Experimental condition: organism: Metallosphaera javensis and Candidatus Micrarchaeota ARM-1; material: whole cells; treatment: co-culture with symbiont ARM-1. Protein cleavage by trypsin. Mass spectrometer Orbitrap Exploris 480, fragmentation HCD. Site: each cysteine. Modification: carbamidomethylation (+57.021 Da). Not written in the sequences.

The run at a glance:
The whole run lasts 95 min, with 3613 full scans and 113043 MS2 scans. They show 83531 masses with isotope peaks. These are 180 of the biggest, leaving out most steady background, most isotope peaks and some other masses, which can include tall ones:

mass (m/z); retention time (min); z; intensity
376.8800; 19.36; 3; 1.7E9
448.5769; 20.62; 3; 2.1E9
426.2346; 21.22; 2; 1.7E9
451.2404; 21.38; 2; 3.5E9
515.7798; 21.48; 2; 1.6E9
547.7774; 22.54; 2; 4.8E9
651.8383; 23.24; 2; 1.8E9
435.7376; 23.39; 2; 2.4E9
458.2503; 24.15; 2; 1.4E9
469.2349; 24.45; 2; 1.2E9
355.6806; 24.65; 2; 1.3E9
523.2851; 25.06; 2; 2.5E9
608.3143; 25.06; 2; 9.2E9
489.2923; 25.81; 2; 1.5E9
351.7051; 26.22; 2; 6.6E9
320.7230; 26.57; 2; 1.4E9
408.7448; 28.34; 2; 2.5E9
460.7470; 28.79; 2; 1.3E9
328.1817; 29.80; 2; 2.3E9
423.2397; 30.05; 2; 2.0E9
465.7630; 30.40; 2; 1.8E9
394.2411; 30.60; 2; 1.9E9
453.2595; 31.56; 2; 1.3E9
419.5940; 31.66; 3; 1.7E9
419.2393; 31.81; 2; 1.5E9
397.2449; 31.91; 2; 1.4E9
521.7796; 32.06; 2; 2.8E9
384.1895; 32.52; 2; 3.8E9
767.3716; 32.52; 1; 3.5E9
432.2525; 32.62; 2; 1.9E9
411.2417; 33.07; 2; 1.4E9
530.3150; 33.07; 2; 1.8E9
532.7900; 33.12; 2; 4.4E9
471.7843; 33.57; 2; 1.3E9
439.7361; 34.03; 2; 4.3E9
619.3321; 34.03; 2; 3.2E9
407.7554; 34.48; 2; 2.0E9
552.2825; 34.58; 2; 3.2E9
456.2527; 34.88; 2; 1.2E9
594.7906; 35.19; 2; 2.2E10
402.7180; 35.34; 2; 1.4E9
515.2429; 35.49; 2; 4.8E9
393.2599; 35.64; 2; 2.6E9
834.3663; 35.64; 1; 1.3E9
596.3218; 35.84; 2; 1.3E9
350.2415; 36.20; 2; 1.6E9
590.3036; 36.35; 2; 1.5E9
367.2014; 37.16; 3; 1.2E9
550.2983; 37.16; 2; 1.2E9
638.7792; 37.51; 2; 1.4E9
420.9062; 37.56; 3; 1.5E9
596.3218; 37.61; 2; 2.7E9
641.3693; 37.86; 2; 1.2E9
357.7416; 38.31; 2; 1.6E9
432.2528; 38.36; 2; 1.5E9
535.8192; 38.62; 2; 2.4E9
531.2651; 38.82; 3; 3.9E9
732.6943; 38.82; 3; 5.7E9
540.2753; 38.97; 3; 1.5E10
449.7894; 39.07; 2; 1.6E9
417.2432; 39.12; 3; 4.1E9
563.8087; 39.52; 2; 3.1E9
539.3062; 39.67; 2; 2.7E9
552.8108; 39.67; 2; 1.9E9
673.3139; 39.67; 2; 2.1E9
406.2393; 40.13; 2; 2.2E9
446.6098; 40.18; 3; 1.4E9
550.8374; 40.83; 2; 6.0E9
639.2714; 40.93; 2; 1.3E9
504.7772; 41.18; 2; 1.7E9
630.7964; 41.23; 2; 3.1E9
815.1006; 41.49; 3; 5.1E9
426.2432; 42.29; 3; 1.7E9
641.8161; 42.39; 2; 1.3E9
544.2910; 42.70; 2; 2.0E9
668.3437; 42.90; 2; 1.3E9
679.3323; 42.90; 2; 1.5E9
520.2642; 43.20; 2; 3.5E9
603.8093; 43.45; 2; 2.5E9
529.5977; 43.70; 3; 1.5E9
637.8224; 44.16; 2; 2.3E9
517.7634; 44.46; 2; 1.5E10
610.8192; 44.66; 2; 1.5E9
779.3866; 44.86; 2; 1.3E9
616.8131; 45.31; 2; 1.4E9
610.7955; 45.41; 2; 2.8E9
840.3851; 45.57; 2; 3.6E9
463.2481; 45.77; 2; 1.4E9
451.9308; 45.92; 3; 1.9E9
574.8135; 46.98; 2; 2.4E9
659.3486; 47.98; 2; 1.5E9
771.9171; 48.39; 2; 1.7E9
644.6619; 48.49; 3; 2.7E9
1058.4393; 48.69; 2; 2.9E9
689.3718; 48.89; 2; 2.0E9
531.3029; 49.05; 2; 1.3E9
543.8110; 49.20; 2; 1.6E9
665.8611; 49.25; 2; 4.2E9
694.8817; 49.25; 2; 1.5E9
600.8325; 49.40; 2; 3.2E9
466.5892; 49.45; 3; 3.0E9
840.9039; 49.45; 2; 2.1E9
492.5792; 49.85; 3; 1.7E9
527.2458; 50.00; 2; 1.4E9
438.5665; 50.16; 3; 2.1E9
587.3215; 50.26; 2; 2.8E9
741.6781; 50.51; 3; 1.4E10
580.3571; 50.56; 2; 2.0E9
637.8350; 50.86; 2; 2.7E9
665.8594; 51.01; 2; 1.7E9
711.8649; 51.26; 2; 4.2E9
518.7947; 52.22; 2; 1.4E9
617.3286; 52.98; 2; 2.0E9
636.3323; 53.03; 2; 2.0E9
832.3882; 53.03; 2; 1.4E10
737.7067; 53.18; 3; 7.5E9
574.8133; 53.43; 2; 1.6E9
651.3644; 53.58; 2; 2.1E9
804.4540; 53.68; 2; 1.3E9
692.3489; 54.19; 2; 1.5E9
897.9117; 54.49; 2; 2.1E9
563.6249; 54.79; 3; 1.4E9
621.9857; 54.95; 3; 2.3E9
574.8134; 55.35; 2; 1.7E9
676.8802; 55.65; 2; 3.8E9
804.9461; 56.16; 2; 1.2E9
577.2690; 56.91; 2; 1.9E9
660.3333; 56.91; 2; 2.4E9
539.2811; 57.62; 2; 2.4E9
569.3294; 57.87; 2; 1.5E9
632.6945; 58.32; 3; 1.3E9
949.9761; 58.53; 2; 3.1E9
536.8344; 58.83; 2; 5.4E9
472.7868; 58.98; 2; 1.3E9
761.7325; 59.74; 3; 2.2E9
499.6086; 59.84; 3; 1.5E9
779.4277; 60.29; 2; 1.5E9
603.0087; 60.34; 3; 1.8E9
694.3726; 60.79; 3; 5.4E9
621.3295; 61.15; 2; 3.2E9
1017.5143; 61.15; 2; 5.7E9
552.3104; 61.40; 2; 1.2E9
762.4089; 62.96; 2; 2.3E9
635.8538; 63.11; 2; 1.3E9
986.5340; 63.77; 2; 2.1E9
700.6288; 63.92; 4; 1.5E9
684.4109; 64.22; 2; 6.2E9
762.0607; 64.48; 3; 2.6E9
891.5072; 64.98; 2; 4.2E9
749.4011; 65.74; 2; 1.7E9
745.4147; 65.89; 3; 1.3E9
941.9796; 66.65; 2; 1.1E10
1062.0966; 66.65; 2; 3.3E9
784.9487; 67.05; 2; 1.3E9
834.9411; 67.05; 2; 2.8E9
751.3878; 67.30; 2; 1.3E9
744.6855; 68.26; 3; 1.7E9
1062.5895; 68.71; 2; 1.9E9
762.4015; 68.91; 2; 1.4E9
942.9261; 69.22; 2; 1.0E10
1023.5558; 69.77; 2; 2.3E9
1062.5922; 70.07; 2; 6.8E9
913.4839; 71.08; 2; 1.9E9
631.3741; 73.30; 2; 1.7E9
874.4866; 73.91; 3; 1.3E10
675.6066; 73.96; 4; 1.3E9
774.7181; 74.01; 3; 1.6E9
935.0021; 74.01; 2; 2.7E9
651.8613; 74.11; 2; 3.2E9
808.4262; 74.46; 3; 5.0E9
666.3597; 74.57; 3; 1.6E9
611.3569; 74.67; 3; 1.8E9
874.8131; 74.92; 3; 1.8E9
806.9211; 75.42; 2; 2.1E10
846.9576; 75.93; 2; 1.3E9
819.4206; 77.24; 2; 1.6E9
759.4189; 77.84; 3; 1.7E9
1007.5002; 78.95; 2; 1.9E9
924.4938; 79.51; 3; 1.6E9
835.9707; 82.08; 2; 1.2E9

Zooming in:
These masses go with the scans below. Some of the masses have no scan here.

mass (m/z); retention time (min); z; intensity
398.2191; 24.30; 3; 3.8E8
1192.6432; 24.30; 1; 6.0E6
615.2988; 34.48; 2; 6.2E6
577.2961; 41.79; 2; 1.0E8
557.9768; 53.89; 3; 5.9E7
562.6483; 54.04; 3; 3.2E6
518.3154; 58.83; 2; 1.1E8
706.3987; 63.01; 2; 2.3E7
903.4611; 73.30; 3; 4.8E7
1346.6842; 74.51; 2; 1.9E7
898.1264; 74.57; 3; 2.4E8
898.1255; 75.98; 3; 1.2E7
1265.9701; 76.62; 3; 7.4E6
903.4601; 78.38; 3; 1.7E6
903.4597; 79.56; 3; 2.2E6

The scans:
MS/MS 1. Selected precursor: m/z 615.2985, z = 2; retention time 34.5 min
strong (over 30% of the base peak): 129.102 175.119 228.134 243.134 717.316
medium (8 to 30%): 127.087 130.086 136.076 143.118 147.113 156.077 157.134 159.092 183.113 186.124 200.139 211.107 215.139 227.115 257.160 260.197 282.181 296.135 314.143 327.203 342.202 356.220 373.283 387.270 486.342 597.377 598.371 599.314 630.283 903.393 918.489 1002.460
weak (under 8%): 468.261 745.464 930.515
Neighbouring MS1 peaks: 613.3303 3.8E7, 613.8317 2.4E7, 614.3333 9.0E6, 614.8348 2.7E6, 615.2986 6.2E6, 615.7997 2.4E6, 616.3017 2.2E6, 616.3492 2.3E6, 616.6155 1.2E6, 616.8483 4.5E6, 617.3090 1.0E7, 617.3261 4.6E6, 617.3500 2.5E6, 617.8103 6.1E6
Call: LNVWSSTQSAH
Confidence: confident
Annotation: 156.077: y(1) | 159.092: immonium W | 200.139: a(2) | 211.107: b(2)-17 | 227.115: y(2) | 228.134: b(2) | 296.135: y(3)-18 | 314.143: y(3) | 327.203: b(3) | 630.283: y(6) | 717.316: y(7) | 903.393: y(8) | 1002.460: y(9)

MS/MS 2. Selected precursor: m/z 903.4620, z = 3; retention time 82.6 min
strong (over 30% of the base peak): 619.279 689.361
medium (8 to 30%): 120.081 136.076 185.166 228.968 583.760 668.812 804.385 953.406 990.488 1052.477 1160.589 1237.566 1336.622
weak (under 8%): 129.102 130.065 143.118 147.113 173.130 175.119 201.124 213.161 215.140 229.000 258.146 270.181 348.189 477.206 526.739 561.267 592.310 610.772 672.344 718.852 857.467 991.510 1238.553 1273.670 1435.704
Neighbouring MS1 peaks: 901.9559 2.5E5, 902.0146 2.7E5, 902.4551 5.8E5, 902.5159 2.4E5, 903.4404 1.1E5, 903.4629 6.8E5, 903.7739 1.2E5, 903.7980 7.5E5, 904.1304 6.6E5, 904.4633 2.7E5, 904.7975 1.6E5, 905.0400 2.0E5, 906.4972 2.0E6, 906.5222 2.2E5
Call: none found

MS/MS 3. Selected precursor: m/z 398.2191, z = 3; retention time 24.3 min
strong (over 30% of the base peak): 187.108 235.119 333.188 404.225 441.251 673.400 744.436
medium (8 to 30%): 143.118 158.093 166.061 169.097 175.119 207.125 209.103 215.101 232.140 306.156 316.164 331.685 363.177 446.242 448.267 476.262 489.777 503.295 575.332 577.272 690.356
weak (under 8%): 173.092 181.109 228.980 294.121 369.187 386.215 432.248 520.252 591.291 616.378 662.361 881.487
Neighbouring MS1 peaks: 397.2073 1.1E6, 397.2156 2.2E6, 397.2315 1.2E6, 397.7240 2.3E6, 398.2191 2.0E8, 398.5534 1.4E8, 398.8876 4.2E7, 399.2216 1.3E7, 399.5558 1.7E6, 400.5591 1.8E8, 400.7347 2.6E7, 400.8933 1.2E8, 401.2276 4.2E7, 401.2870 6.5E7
Call: VDPHAGLVATGR
Confidence: confident
Annotation: 158.093: y(1)-17 | 173.092: internal-AT | 175.119: y(1) | 181.109: internal-HA-28 | 187.108: a(2) | 207.125: internal-PH-28 | 209.103: internal-HA | 215.101: b(2) | 232.140: y(2) | 235.119: internal-PH | 306.156: internal-PHA | 316.164: y(3)-17 | 333.188: y(3) | 363.177: internal-PHAG | 386.215: y(4)-18 | 404.225: y(4) | 432.248: y(9)-18^2 | 441.251: y(9)^2 | 476.262: internal-PHAGL | 489.777: y(10)^2 | 503.295: y(5) | 520.252: b(5) | 575.332: internal-PHAGLV | 577.272: b(6) | 616.378: y(6) | 662.361: a(7) | 673.400: y(7) | 690.356: b(7) | 744.436: y(8) | 881.487: y(9)

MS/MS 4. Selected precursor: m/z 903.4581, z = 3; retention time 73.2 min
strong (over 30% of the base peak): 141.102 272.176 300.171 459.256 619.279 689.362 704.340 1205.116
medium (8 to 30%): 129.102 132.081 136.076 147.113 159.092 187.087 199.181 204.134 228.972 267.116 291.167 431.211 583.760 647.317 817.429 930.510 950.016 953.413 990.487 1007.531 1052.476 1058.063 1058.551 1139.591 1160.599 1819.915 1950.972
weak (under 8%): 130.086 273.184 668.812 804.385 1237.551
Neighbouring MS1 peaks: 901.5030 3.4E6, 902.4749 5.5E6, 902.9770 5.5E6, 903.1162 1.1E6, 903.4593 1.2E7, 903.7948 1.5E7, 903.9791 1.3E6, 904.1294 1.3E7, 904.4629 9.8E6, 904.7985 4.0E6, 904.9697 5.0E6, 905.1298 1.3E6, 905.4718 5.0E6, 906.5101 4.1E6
Call: DSM(ox)AK(me)FNEVNAVVLGISVDPPFSNK
Confidence: doubtful
Could also be: D(me)SM(ox)AKFNEVNAVVLGISVDPPFSNK (doubtful); DSM(ox)AKFNE(me)VNAVVLGISVDPPFSNK (doubtful)
Annotation (top candidate): 129.102: y(1)-18 | 130.086: y(1)-17 | 147.113: y(1) | 583.760: b(10)^2 | 619.279: b(11)^2 | 668.812: b(12)^2 | 689.362: y(6) | 804.385: y(7) | 990.487: y(9) | 1052.476: b(9) | 1160.599: y(11) | 1237.551: b(11)

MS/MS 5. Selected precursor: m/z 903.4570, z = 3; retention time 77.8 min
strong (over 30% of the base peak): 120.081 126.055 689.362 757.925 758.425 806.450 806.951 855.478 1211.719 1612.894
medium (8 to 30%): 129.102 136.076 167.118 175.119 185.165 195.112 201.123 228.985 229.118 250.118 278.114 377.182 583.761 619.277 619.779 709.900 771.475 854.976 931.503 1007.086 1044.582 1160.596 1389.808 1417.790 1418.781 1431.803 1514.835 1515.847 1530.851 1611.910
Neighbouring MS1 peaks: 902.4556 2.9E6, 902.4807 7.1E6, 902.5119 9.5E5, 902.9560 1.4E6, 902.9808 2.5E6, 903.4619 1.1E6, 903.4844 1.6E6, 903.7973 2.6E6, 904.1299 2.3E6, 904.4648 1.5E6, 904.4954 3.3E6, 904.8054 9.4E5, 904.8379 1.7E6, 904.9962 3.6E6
Call: none found

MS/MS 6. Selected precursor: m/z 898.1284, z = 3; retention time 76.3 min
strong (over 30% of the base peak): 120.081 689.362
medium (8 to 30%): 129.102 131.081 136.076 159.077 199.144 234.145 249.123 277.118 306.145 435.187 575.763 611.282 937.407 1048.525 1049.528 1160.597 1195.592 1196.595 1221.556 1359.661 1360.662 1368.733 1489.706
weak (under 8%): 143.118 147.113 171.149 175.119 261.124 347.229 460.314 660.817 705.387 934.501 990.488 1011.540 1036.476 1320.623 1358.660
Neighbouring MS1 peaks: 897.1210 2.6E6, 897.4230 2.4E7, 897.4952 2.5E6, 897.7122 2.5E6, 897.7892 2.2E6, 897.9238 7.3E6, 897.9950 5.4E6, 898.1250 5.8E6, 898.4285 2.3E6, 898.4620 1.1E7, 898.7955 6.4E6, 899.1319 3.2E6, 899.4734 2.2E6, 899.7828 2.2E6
Call: not identified

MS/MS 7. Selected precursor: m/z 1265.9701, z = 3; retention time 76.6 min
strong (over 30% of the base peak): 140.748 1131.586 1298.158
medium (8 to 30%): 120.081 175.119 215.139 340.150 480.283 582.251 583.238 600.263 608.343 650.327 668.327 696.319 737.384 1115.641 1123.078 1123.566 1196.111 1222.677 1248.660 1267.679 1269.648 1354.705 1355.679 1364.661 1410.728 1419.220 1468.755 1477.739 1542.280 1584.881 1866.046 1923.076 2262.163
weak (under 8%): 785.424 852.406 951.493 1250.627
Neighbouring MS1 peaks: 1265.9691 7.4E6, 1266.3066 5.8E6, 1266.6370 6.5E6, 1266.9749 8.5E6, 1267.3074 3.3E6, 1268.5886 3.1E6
Call: EIDANGIFVEIGFEPPTEFAK(me)INGLEVDEQGYIK
Confidence: tentative
Could also be: EIDANGIFVEIGFEPPTE(me)FAKINGLEVDEQGYIK (doubtful)
Annotation (top candidate): 120.081: immonium F | 215.139: a(2) | 340.150: b(3)-18 | 480.283: y(4) | 582.251: b(6)-18 | 583.238: b(6)-17 | 600.263: b(6) | 608.343: y(5) | 696.319: b(7)-17 | 737.384: y(6) | 852.406: y(7) | 951.493: y(8) | 1123.078: y(20)-17^2 | 1131.586: y(20)^2 | 1196.111: y(21)^2 | 1250.627: y(11) | 1269.648: y(22)^2 | 1298.158: y(23)^2 | 1354.705: y(24)^2 | 1364.661: y(12) | 1419.220: y(25)^2 | 1468.755: y(26)^2 | 1477.739: y(13) | 1542.280: y(27)^2 | 2262.163: y(20)

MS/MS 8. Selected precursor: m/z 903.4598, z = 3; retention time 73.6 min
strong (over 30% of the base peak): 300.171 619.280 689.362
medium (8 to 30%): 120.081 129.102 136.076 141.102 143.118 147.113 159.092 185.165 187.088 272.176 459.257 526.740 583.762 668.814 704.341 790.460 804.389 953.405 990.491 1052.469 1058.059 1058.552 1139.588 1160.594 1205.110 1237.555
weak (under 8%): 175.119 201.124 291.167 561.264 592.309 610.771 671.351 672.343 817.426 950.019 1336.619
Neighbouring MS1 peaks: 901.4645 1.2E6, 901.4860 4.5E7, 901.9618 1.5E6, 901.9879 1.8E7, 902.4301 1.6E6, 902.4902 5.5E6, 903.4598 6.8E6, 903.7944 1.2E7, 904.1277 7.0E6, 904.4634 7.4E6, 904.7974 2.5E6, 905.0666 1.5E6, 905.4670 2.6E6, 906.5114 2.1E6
Call: DSM(ox)AK(me)FNEVNAVVLGISVDPPFSNK
Confidence: doubtful
Could also be: D(me)SM(ox)AKFNEVNAVVLGISVDPPFSNK (doubtful); DSM(ox)AKFNE(me)VNAVVLGISVDPPFSNK (doubtful); DSM(ox)AKFNE(me)VNAVVIGISVDPPFSNK (doubtful)
Annotation (top candidate): 120.081: immonium F | 129.102: y(1)-18 | 147.113: y(1) | 201.124: internal-IS | 526.740: b(9)^2 | 583.762: b(10)^2 | 592.309: y(5) | 610.771: b(11)-17^2 | 619.280: b(11)^2 | 668.814: b(12)^2 | 671.351: y(6)-18 | 689.362: y(6) | 804.389: y(7) | 953.405: b(8) | 990.491: y(9) | 1052.469: b(9) | 1160.594: y(11) | 1237.555: b(11) | 1336.619: b(12)

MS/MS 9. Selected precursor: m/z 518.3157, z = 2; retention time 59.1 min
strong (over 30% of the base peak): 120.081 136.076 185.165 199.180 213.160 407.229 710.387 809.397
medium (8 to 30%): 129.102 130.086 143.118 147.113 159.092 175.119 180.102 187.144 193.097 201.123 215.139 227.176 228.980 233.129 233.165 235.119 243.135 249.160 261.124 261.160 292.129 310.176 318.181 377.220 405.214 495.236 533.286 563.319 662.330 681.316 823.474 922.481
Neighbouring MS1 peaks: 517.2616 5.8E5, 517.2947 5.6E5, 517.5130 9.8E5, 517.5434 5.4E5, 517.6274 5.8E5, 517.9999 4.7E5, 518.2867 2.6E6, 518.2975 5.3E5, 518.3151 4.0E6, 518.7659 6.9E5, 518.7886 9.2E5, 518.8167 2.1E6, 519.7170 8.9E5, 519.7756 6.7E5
Call: VLLFGVPYK
Confidence: confident
Annotation: 120.081: immonium F | 129.102: y(1)-18 | 130.086: y(1)-17 | 136.076: immonium Y | 147.113: y(1) | 185.165: a(2) | 199.180: internal-LL-28 | 213.160: b(2) | 227.176: internal-LL | 233.129: internal-PY-28 | 233.165: internal-LF-28 | 261.124: internal-PY | 261.160: internal-LF | 310.176: y(2) | 318.181: internal-LFG | 407.229: y(3) | 563.319: y(5) | 710.387: y(6) | 823.474: y(7)

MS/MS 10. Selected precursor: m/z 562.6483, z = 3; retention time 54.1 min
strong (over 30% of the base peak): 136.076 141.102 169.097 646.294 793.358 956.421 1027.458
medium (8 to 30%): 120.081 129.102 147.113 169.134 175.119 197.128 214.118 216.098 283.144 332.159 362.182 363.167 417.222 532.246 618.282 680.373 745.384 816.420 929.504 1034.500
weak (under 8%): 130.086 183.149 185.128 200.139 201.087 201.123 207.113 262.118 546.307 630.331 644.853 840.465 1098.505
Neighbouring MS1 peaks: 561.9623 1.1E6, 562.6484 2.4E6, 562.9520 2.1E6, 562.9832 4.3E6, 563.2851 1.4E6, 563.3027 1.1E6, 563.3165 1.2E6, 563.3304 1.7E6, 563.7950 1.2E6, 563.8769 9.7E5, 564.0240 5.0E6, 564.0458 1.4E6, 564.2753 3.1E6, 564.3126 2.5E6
Call: VNIAADSELIK(me)EIEK
Confidence: doubtful
Could also be: VNIAAD(me)SELIKEIEK (doubtful); VNIAADSELIKE(me)IEK (doubtful); VNIAADSELIKEIE(me)K (doubtful)
Annotation (top candidate): 129.102: y(1)-18 | 130.086: y(1)-17 | 147.113: y(1) | 214.118: b(2) | 644.853: y(11)^2 | 680.373: y(12)^2

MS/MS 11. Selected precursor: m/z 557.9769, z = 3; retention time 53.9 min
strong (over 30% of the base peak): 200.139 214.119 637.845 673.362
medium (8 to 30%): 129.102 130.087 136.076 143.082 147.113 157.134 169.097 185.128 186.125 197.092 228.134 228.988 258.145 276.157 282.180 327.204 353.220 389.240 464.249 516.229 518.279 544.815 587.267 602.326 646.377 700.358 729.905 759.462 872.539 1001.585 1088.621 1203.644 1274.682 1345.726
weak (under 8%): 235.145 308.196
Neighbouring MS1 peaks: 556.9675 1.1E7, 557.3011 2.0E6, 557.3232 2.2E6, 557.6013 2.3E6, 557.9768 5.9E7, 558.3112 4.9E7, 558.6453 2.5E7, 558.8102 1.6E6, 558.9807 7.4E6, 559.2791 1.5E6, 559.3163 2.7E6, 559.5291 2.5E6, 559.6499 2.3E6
Call: VNIAADSELIKEIEK
Confidence: confident
Annotation: 129.102: y(1)-18 | 130.087: y(1)-17 | 143.082: internal-AA | 147.113: y(1) | 157.134: internal-IA-28 | 185.128: internal-IA | 186.125: a(2) | 197.092: b(2)-17 | 200.139: internal-NI-28 | 214.119: b(2) | 228.134: internal-NI | 258.145: y(2)-18 | 276.157: y(2) | 327.204: b(3) | 389.240: y(3) | 518.279: y(4) | 544.815: y(9)^2 | 602.326: y(10)^2 | 637.845: y(11)^2 | 646.377: y(5) | 673.362: y(12)^2 | 729.905: y(13)^2 | 759.462: y(6) | 872.539: y(7) | 1001.585: y(8) | 1088.621: y(9) | 1203.644: y(10) | 1274.682: y(11) | 1345.726: y(12)

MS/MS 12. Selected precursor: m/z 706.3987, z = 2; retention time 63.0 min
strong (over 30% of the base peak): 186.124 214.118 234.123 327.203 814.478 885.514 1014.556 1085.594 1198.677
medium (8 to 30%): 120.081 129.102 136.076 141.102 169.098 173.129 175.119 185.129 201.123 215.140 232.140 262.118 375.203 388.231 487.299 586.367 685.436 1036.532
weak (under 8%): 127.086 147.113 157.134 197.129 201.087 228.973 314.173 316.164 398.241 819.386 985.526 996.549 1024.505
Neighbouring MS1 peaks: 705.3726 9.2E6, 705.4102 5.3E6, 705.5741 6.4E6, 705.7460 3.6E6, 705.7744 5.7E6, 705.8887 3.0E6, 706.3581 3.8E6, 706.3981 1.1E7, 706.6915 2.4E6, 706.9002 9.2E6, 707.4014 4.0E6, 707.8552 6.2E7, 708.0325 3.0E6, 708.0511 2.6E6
Call: NVLAEAEVVVGVGR
Confidence: confident
Annotation: 157.134: internal-LA-28 | 175.119: y(1) | 185.129: internal-LA | 186.124: a(2) | 201.087: internal-AE | 214.118: b(2) | 232.140: y(2) | 314.173: internal-LAE | 327.203: b(3) | 388.231: y(4) | 398.241: b(4) | 487.299: y(5) | 586.367: y(6) | 685.436: y(7) | 814.478: y(8) | 885.514: y(9) | 996.549: y(10)-18 | 1014.556: y(10) | 1085.594: y(11) | 1198.677: y(12)

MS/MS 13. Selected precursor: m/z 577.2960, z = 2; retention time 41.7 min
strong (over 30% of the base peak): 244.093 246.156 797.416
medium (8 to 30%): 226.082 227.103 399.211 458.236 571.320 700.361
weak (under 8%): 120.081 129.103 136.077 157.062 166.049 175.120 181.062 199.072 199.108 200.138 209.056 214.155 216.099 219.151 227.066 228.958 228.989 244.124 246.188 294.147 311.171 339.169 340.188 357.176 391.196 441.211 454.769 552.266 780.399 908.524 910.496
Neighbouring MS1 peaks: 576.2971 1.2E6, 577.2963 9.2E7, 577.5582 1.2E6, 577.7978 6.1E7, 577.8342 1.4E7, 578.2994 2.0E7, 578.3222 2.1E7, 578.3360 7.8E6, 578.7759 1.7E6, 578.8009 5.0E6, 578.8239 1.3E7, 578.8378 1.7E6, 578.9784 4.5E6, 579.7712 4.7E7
Call: ENLPELPDAR
Confidence: confident
Annotation: 175.120: y(1) | 199.108: internal-PE-28 | 216.099: a(2) | 226.082: b(2)-18 | 227.066: b(2)-17 | 227.103: internal-PE | 244.093: b(2) | 246.156: y(2) | 339.169: b(3)-18 | 340.188: internal-LPE | 357.176: b(3) | 399.211: y(7)^2 | 441.211: y(4)-17 | 458.236: y(4) | 552.266: internal-PELPD | 571.320: y(5) | 700.361: y(6) | 797.416: y(7) | 910.496: y(8)

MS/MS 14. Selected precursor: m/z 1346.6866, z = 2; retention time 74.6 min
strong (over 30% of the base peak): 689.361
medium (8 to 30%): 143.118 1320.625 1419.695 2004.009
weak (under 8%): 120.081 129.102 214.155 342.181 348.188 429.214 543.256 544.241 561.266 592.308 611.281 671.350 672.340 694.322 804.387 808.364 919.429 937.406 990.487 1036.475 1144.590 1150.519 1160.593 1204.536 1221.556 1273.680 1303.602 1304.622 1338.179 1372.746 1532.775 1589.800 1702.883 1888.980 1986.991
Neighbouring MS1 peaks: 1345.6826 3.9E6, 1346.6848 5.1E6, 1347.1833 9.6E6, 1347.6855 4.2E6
Call: DSMAK(me)FNEVNAVVLGISVDPPFSNK
Confidence: tentative
Could also be: D(me)SMAKFNEVNAVVLGISVDPPFSNK (doubtful); DSMAK(me)FNEVNAVVIGISVDPPFSNK (doubtful)
Annotation (top candidate): 120.081: immonium F | 129.102: y(1)-18 | 214.155: internal-AK(me) | 342.181: internal-PPF | 348.188: y(3) | 429.214: internal-PPFS | 543.256: internal-PPFSN | 592.308: y(5) | 671.350: y(6)-18 | 672.340: y(6)-17 | 689.361: y(6) | 694.322: b(6) | 804.387: y(7) | 808.364: b(7) | 937.406: b(8) | 990.487: y(9) | 1036.475: b(9) | 1150.519: b(10) | 1160.593: y(11) | 1204.536: b(11)-17 | 1221.556: b(11) | 1273.680: y(12) | 1303.602: b(12)-17 | 1320.625: b(12) | 1338.179: p-17^2 | 1372.746: y(13) | 1419.695: b(13) | 1532.775: b(14) | 1589.800: b(15) | 1702.883: b(16) | 1888.980: b(18) | 1986.991: b(19)-17 | 2004.009: b(19)

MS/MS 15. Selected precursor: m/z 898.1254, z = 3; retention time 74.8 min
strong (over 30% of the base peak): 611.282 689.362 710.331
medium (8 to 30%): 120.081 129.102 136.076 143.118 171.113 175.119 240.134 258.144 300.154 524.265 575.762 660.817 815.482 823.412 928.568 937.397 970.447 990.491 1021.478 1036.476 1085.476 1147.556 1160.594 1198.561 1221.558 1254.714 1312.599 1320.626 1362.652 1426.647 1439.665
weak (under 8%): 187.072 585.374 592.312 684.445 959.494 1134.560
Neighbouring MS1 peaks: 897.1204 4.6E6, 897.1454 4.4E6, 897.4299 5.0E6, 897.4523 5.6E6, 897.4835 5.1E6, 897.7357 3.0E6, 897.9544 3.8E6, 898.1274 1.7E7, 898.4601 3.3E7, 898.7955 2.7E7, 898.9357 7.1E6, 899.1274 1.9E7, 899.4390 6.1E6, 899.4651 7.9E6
Call: no reliable match

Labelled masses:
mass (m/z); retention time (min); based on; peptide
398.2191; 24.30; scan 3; VDPHAGLVATGR
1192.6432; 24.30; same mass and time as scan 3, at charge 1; VDPHAGLVATGR
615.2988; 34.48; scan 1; LNVWSSTQSAH
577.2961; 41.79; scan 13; ENLPELPDAR
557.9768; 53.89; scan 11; VNIAADSELIKEIEK
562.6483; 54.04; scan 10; VNIAADSELIK(me)EIEK (only a guess)
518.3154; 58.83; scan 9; VLLFGVPYK
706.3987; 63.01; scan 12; NVLAEAEVVVGVGR
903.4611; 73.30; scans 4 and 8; DSM(ox)AK(me)FNEVNAVVLGISVDPPFSNK (site uncertain)
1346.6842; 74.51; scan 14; DSMAK(me)FNEVNAVVLGISVDPPFSNK (site uncertain)
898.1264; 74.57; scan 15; not assigned
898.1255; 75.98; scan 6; not assigned
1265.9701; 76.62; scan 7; EIDANGIFVEIGFEPPTEFAK(me)INGLEVDEQGYIK (site uncertain)
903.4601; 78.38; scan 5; not assigned
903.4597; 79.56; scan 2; not assigned